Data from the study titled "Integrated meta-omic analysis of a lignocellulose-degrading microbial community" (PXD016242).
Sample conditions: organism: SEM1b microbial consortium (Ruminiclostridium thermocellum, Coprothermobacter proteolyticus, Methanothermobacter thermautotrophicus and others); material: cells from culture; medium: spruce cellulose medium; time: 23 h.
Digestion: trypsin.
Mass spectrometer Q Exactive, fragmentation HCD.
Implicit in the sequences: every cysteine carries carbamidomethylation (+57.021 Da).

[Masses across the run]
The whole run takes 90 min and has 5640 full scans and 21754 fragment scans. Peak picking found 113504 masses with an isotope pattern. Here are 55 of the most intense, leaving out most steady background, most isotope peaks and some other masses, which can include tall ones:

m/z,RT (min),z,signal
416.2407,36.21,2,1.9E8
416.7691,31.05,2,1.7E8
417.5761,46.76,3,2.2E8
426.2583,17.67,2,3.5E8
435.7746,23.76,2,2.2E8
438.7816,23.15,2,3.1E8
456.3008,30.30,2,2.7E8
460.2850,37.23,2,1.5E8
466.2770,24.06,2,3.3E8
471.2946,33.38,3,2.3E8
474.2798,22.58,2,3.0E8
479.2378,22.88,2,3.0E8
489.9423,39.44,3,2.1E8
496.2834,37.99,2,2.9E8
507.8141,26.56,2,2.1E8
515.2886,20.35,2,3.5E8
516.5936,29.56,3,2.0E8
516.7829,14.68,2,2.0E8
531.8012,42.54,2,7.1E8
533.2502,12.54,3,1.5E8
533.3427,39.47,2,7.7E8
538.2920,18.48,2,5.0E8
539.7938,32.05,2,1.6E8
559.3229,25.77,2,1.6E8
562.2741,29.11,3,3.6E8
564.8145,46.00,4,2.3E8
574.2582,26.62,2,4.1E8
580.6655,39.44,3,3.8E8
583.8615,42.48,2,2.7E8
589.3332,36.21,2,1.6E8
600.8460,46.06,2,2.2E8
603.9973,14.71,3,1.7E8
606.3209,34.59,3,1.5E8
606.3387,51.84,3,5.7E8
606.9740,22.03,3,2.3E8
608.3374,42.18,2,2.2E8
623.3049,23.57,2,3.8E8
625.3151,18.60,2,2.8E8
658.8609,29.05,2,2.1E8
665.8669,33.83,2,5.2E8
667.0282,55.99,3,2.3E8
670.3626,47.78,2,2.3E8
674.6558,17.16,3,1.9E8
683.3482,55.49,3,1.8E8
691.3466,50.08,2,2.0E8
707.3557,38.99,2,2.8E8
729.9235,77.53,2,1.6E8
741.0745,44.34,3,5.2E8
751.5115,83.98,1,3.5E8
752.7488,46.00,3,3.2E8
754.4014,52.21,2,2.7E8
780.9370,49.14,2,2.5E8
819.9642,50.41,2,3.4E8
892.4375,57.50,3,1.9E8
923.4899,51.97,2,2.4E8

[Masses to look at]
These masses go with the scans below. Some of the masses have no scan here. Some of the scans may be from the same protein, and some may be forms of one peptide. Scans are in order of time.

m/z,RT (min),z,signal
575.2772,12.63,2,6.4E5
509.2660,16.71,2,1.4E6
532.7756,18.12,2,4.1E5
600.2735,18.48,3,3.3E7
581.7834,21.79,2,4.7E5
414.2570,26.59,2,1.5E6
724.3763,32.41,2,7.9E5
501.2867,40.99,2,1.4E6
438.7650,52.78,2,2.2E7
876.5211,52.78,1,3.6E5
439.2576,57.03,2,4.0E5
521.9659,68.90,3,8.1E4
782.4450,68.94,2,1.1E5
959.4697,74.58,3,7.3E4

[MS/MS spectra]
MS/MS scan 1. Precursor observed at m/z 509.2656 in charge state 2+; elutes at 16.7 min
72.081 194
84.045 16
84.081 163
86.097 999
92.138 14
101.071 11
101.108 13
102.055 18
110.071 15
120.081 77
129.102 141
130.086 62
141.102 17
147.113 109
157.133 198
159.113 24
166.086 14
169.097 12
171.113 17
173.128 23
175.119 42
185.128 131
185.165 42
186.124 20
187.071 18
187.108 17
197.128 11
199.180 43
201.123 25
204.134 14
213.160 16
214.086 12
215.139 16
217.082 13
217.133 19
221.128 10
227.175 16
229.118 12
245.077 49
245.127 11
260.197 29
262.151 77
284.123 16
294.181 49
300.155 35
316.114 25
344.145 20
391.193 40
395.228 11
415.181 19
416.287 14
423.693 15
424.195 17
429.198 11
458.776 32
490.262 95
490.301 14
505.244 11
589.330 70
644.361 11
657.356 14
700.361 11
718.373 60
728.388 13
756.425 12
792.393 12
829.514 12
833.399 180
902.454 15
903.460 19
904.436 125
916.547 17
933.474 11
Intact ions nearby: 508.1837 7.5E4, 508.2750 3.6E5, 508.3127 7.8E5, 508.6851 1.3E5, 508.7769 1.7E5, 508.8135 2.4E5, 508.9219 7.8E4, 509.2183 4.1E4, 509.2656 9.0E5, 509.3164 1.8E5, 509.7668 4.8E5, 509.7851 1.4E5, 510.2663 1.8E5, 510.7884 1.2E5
Ion assignments:
y1: 175.119
y2: 262.151
y3: 391.193
y4: 490.262
y5: 589.330
y6: 718.373
y7: 833.399
y8: 904.436
b2: 185.128
b3: 300.155
b4: 429.198
y2-NH3: 245.127
y6-H2O: 700.361
a2: 157.133
int. AD: 187.071
int. EV-CO: 201.123
int. ES: 217.082
int. EV: 229.118
int. DE: 245.077
int. ADE: 316.114
int. DEV: 344.145
int. ADEV: 415.181
imm. V: 72.081
imm. E-H2O: 84.045
imm. L/I: 86.097
imm. E: 102.055
Shortlist:
1) IADEVVESR (prob. 99%)

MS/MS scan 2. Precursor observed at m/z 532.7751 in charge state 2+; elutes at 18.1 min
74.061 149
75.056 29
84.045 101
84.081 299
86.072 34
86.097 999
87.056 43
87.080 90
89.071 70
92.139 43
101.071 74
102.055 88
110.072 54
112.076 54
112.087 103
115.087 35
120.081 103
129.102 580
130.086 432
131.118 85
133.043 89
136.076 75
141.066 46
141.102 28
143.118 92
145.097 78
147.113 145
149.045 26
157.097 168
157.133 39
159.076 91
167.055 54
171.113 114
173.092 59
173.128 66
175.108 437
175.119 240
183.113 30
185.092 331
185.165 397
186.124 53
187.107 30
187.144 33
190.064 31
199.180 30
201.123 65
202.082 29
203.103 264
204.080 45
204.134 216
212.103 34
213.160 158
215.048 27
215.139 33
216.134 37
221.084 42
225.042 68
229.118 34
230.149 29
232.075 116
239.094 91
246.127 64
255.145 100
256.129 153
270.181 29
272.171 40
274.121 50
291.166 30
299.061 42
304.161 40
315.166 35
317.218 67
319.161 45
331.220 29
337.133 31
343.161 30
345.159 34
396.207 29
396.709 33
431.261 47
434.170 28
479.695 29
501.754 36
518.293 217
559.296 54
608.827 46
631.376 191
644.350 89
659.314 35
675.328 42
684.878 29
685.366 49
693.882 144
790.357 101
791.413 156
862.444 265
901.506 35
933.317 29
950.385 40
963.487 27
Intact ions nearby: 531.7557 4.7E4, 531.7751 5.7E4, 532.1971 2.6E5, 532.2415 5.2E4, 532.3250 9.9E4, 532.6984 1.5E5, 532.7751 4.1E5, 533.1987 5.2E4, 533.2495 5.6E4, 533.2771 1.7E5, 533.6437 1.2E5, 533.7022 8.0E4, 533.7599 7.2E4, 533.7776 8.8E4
Ion assignments:
y1: 147.113
y2: 204.134
y3: 317.218
y4: 431.261
y5: 518.293
y6: 631.376
y7: 791.413
y7++: 396.207
y8: 862.444
y9: 963.487
b2: 203.103
b4: 434.170
y1-H2O: 129.102
y1-NH3: 130.086
y2-H2O: 186.124
y2-NH3: 187.107
b2-H2O: 185.092
b3-H2O: 256.129
a1: 74.061
a2: 175.108
int. LG-CO: 143.118
int. TA-CO: 145.097
int. LG: 171.113
int. TA: 173.092
int. IS-CO: 173.128
int. IS-H2O: 183.113
int. IS: 201.123
int. SN: 202.082
int. AC-CO: 204.080
int. AC: 232.075
int. CI-CO: 246.127
int. CI: 274.121
int. ISN: 315.166
int. ACI: 345.159
imm. K-NH3: 84.081
imm. L/I: 86.097
imm. N: 87.056
imm. C(cam): 133.043
Shortlist:
1) TTACISNLGK (prob. 99%)

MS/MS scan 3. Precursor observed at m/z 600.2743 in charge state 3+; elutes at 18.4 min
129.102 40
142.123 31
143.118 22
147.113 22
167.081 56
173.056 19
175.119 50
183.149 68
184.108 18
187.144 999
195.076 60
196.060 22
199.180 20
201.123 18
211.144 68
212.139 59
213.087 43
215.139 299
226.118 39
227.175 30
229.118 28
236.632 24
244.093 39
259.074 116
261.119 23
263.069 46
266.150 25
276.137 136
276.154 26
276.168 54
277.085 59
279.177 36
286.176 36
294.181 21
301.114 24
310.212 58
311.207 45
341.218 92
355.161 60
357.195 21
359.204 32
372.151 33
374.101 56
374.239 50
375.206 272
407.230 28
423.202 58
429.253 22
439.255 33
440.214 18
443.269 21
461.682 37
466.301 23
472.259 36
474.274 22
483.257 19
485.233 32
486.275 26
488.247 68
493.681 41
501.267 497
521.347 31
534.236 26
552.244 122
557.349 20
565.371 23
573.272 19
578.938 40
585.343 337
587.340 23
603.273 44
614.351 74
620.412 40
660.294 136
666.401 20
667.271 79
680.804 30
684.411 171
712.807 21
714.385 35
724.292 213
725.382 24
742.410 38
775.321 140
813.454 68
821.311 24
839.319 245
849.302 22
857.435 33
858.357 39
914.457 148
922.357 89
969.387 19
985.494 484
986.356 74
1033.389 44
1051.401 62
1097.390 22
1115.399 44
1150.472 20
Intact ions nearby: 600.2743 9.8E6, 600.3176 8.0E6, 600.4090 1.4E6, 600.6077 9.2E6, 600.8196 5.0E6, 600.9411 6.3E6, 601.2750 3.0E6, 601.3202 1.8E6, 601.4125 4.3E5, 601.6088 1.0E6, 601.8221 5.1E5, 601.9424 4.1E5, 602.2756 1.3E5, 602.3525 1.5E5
Ion assignments: -
Shortlist: not identified

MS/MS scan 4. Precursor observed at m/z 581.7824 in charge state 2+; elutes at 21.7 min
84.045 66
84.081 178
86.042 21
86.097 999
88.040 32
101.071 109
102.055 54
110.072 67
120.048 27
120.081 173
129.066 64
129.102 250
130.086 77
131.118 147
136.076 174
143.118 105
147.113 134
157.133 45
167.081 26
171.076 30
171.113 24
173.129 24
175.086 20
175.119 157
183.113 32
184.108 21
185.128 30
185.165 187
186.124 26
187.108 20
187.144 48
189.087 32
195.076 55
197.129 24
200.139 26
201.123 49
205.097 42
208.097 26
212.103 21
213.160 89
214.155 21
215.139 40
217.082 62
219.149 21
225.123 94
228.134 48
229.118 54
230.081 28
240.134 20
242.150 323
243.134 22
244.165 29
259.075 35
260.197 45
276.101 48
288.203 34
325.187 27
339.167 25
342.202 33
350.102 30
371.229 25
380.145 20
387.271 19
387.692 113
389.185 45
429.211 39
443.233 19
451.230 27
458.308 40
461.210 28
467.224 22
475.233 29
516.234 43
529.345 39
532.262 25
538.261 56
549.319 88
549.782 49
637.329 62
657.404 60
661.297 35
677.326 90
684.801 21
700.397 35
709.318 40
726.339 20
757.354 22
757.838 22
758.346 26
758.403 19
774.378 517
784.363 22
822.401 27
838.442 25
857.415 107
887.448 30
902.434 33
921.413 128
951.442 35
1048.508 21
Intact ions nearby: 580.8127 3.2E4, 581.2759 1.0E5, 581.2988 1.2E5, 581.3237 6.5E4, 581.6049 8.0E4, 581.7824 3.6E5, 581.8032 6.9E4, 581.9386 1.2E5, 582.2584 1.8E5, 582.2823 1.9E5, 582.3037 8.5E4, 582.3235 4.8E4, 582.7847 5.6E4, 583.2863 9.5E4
Ion assignments:
y1: 175.119
y3: 451.230
y5: 677.326
y5++: 339.167
y6: 774.378
y6++: 387.692
y7: 921.413
y7++: 461.210
b2: 242.150
b3: 389.185
y6-NH3: 757.354
y7-CH4SO: 857.415
y7-CH4SO++: 429.211
y8-H2O++: 516.234
b2-NH3: 225.123
b3-CH4SO: 325.187
a2: 214.155
precursor-CH4SO++: 549.782
int. QM[Oxidation]: 276.101
imm. E-H2O: 84.045
imm. L/I: 86.097
imm. Q: 101.071
imm. E: 102.055
imm. F: 120.081
Shortlist:
1) IQM[Oxidation]PPEFER (prob. 98%)

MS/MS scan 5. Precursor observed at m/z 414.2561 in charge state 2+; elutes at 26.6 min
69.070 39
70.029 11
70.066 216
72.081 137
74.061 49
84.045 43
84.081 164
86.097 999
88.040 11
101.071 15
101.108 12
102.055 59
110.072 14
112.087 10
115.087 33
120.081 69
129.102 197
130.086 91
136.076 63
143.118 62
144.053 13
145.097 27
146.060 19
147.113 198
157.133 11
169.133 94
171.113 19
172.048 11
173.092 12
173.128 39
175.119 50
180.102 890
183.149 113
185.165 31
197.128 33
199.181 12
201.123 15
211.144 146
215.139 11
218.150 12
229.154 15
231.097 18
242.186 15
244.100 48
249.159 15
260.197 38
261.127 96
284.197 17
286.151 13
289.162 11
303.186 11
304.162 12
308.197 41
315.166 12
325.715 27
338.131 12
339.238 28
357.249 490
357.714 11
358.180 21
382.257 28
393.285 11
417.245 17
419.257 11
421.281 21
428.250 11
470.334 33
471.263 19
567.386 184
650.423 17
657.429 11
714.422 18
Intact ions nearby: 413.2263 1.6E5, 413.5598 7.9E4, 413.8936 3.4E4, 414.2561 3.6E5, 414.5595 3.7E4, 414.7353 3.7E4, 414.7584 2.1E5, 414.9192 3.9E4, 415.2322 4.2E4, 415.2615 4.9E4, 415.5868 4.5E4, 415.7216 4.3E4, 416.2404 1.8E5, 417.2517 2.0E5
Ion assignments:
y1: 147.113
y2: 260.197
y3: 357.249
y4: 470.334
y5: 567.386
y5++: 284.197
y6: 714.422
y6++: 357.714
b2: 261.127
b3: 358.180
b4: 471.263
y1-H2O: 129.102
y1-NH3: 130.086
y2-H2O: 242.186
y3-H2O: 339.238
y6-CH4SO: 650.423
y6-CH4SO++: 325.715
b2-CH4SO: 197.128
precursor-CH4SO++: 382.257
int. PL-CO: 183.149
int. PL: 211.144
int. PLP: 308.197
int. PLPL: 421.281
imm. P: 70.066
imm. K-NH3: 84.081
imm. L/I: 86.097
imm. K: 101.108
Shortlist:
1) IM[Oxidation]PLPLK (prob. 99%)

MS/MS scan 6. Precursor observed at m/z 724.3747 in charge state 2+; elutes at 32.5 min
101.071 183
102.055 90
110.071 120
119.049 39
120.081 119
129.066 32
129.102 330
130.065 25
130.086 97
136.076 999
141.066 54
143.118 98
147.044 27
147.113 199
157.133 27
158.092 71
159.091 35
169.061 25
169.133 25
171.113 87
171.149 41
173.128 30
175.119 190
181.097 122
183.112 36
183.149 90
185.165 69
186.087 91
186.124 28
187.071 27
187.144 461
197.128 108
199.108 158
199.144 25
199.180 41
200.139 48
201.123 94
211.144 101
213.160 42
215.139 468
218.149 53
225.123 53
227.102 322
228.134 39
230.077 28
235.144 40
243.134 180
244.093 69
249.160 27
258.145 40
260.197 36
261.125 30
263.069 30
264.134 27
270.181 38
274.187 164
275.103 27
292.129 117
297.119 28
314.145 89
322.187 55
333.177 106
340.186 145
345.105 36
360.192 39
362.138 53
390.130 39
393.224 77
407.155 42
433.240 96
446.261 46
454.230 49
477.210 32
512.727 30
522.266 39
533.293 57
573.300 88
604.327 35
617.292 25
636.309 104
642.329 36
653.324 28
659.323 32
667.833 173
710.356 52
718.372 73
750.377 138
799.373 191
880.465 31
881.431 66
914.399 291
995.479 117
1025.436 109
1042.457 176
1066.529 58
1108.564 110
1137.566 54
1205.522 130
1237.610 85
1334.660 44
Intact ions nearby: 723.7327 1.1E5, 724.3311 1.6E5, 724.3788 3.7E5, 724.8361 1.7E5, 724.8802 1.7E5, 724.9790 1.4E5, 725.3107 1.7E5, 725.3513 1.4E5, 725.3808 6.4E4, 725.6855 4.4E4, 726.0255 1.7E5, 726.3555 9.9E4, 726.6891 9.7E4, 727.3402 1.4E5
Ion assignments:
y1: 147.113
y3: 333.177
y4: 446.261
y5: 533.293
y6: 604.327
y7: 718.372
y8: 881.431
y9: 995.479
y10: 1108.564
y11: 1237.610
y12: 1334.660
y12++: 667.833
b2: 211.144
b3: 340.186
y1-H2O: 129.102
y1-NH3: 130.086
y2-H2O: 258.145
y12-NH3++: 659.323
a2: 183.149
int. PELN: 454.230
int. PELNY: 617.292
imm. E: 102.055
imm. Y: 136.076
Shortlist:
1) IPELNYNASIGEK (prob. 99%)

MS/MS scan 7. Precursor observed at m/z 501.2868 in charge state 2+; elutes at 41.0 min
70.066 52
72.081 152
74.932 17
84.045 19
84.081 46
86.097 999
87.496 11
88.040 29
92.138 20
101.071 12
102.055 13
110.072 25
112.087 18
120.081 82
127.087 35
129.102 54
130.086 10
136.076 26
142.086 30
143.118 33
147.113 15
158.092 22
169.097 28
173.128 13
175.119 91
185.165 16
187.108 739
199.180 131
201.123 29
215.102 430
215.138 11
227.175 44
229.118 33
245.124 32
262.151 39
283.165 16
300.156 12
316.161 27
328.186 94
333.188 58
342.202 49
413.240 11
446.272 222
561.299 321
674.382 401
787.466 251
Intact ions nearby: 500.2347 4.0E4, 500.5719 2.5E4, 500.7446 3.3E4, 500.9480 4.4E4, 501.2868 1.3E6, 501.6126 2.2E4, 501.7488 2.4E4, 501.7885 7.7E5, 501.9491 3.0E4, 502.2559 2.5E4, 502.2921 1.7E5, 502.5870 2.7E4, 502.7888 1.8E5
Ion assignments:
y1: 175.119
y2: 262.151
y3: 333.188
y4: 446.272
y5: 561.299
y6: 674.382
y7: 787.466
b2: 215.102
b3: 328.186
y1-NH3: 158.092
y2-NH3: 245.124
y3-NH3: 316.161
a1: 88.040
a2: 187.108
int. IL-CO: 199.180
int. LN[Deamidated]-CO: 201.123
int. IL: 227.175
int. LN[Deamidated]: 229.118
int. N[Deamidated]LA: 300.156
int. ILN[Deamidated]: 342.202
int. LN[Deamidated]LA: 413.240
imm. V: 72.081
imm. L/I: 86.097
imm. R-NH3: 112.087
Shortlist:
1) DVILN[Deamidated]LASR (prob. 99%)

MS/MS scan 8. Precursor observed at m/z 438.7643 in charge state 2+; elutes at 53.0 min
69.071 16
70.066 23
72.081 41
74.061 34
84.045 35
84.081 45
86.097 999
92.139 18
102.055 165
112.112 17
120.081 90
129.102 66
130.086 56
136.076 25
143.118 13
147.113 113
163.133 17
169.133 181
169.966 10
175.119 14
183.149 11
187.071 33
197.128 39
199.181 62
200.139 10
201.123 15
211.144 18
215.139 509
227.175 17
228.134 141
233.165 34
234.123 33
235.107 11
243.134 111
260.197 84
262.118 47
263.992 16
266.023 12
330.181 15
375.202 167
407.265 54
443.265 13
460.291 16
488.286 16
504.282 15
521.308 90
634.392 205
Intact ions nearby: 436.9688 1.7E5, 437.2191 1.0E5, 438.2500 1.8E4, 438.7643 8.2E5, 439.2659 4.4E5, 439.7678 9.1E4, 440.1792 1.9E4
Ion assignments:
y1: 147.113
y2: 260.197
y3: 407.265
y4: 521.308
y5: 634.392
b2: 243.134
y1-H2O: 129.102
y1-NH3: 130.086
y4-NH3: 504.282
a1: 102.055
a2: 215.139
int. IL-CO: 199.181
int. LN-CO: 200.139
int. IL: 227.175
int. LN: 228.134
int. NF-CO: 234.123
int. NF: 262.118
int. LNF: 375.202
int. ILNF: 488.286
imm. E-H2O: 84.045
imm. K-NH3: 84.081
imm. L/I: 86.097
imm. F: 120.081
Shortlist:
1) EILNFLK (prob. 99%)

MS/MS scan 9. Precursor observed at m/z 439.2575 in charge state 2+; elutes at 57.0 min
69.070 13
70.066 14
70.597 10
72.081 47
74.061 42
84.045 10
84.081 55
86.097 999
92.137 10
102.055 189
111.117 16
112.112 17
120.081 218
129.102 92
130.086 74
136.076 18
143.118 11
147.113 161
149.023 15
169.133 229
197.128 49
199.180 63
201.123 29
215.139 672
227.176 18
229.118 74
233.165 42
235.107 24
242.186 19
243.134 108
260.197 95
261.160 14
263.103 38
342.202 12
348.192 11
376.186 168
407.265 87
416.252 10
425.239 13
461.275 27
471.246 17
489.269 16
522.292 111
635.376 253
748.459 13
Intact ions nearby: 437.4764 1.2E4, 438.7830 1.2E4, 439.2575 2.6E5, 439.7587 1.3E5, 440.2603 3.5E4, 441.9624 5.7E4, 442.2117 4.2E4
Ion assignments:
y1: 147.113
y2: 260.197
y3: 407.265
y5: 635.376
y6: 748.459
b2: 243.134
b3: 342.202
b4: 471.246
y1-H2O: 129.102
y1-NH3: 130.086
y2-H2O: 242.186
a1: 102.055
a2: 215.139
int. VE-CO: 201.123
int. VE: 229.118
int. FL-CO: 233.165
int. FL: 261.160
int. VEF: 376.186
int. IVEF: 489.269
imm. V: 72.081
imm. E-H2O: 84.045
imm. K-NH3: 84.081
imm. L/I: 86.097
imm. F: 120.081
Shortlist:
1) EIVEFLK (prob. 55%)
2) EILN[Deamidated]FLK (prob. 35%)
Different peptides fit this precursor.

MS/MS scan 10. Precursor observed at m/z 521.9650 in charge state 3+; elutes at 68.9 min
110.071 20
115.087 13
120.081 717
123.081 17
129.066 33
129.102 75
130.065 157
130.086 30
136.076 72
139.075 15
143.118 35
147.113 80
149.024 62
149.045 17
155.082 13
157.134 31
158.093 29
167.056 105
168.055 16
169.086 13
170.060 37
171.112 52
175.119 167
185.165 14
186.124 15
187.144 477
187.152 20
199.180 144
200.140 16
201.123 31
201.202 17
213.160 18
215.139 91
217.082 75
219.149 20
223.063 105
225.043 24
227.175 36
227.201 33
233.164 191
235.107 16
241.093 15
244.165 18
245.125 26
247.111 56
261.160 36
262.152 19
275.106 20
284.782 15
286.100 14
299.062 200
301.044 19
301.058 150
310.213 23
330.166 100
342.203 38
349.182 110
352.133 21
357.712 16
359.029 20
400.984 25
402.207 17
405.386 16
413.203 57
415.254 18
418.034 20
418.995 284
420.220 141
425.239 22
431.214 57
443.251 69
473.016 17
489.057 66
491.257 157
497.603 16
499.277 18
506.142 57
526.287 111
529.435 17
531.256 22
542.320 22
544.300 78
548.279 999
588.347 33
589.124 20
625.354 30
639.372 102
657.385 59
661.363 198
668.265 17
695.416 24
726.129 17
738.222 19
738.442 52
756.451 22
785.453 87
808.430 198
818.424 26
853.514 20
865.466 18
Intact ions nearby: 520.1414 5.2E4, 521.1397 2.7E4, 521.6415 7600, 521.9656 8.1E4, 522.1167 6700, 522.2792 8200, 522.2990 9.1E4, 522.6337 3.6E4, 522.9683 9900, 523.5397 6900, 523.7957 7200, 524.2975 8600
Ion assignments:
y1: 175.119
y2: 262.152
y3: 349.182
y4: 420.220
y5: 491.257
y6: 548.279
y7: 661.363
y8: 808.430
b2: 215.139
b4: 431.214
b5: 544.300
b6: 657.385
b7: 756.451
y1-NH3: 158.093
y2-NH3: 245.125
y4-H2O: 402.207
y6-NH3: 531.256
b4-H2O: 413.203
b5-H2O: 526.287
b6-H2O: 639.372
b7-H2O: 738.442
a2: 187.144
int. GA: 129.066
int. IG-CO: 143.118
int. IG: 171.112
int. LV-CO: 185.165
int. LL-CO: 199.180
int. LV: 213.160
int. TD: 217.082
int. LL: 227.175
int. FI-CO: 233.164
int. FI: 261.160
int. ITD: 330.166
int. DLL: 342.203
int. ITDL: 443.251
imm. F: 120.081
Shortlist:
1) TITDLLVFIGAASSR (prob. 99%)

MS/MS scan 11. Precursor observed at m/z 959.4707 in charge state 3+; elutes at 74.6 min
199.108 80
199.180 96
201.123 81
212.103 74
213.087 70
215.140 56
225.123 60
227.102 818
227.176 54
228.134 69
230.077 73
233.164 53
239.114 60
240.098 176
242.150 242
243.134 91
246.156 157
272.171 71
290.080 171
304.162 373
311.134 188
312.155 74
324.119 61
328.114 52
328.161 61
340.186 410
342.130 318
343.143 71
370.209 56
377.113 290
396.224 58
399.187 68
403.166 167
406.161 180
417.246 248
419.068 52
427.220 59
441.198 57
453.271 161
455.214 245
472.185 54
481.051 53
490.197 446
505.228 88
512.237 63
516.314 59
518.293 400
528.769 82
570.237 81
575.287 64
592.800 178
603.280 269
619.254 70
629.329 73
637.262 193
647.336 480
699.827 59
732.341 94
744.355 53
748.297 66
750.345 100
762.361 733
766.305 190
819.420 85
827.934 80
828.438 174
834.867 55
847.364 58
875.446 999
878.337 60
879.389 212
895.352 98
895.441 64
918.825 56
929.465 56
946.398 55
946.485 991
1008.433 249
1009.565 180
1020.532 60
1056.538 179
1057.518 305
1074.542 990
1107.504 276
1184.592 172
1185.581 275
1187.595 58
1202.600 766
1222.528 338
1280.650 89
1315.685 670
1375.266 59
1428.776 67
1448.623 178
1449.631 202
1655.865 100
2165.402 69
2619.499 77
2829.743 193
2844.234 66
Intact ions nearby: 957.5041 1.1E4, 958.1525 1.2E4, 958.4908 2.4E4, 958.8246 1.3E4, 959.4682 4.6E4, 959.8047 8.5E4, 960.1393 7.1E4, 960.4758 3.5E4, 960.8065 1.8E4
Ion assignments:
y2: 304.162
y3: 417.246
y4: 518.293
y5: 647.336
y6: 762.361
y7: 875.446
y8: 946.485
y9: 1074.542
y10: 1202.600
y11: 1315.685
y12: 1428.776
y14++: 827.934
b2: 201.123
b4: 490.197
b5: 603.280
b6: 750.345
b7: 879.389
b8: 1008.433
b9: 1107.504
b10: 1222.528
b12: 1448.623
y5-H2O: 629.329
y6-H2O: 744.355
y8-NH3: 929.465
y9-H2O: 1056.538
y9-NH3: 1057.518
y9-H2O++: 528.769
y10-H2O: 1184.592
y10-NH3: 1185.581
y10-H2O++: 592.800
y14-NH3++: 819.420
b3-H2O: 343.143
b4-H2O: 472.185
b6-H2O: 732.341
a5: 575.287
int. PE-CO: 199.108
int. IL-CO: 199.180
int. DP: 213.087
int. TI: 215.140
int. EL-H2O: 225.123
int. PE: 227.102
int. IL: 227.176
int. LQ: 242.150
int. EL: 243.134
int. CE: 290.080
int. VDP: 312.155
int. DPE-H2O: 324.119
int. QQA: 328.161
int. PEI: 340.186
int. DPE: 342.130
int. LQQ: 370.209
int. SCE: 377.113
int. CEL: 403.166
int. FEE: 406.161
int. EVDP: 441.198
int. PEIL: 453.271
int. DPEI: 455.214
int. FEEV: 505.228
b12 isotope: 1449.631
Shortlist:
1) ISCELFEEVDPEILQQALDETIER (prob. 99%)

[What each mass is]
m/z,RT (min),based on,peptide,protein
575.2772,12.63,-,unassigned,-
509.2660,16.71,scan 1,IADEVVESR,Alcohol acetyltransferase (A3DEN8)
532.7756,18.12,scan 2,TTACISNLGK,Alcohol acetyltransferase (A3DEN8)
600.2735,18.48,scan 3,unassigned,-
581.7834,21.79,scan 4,IQM[Oxidation]PPEFER,Alcohol acetyltransferase (A3DEN8)
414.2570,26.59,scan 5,IM[Oxidation]PLPLK,Alcohol acetyltransferase (A3DEN8)
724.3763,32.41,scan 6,IPELNYNASIGEK,Alcohol acetyltransferase (A3DEN8)
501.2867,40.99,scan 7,DVILN[Deamidated]LASR,tyrS
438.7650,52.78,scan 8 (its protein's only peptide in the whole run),EILNFLK,ymdB (rests on one peptide)
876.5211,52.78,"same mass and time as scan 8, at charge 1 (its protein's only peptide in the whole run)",EILNFLK,ymdB (rests on one peptide)
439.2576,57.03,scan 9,EIVEFLK (uncertain),-
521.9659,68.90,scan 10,TITDLLVFIGAASSR,tyrS
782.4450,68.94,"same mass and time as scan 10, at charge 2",TITDLLVFIGAASSR,tyrS
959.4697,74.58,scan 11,ISCELFEEVDPEILQQALDETIER,Alcohol acetyltransferase (A3DEN8)

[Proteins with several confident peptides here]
- Scans 1, 2, 4, 5, 6 and 11: 6 peptides of Alcohol acetyltransferase (Cthe_1185, A3DEN8, Acetivibrio thermocellus). These scans cover residues 33-56, 150-162, 328-334 and 340-367 of its 426 residues.
- Scans 7 and 10: 2 peptides of Tyrosine--tRNA ligase (tyrS, B5Y9R1, Coprothermobacter proteolyticus). These scans cover residues 136-144 and 339-353 of its 398 residues.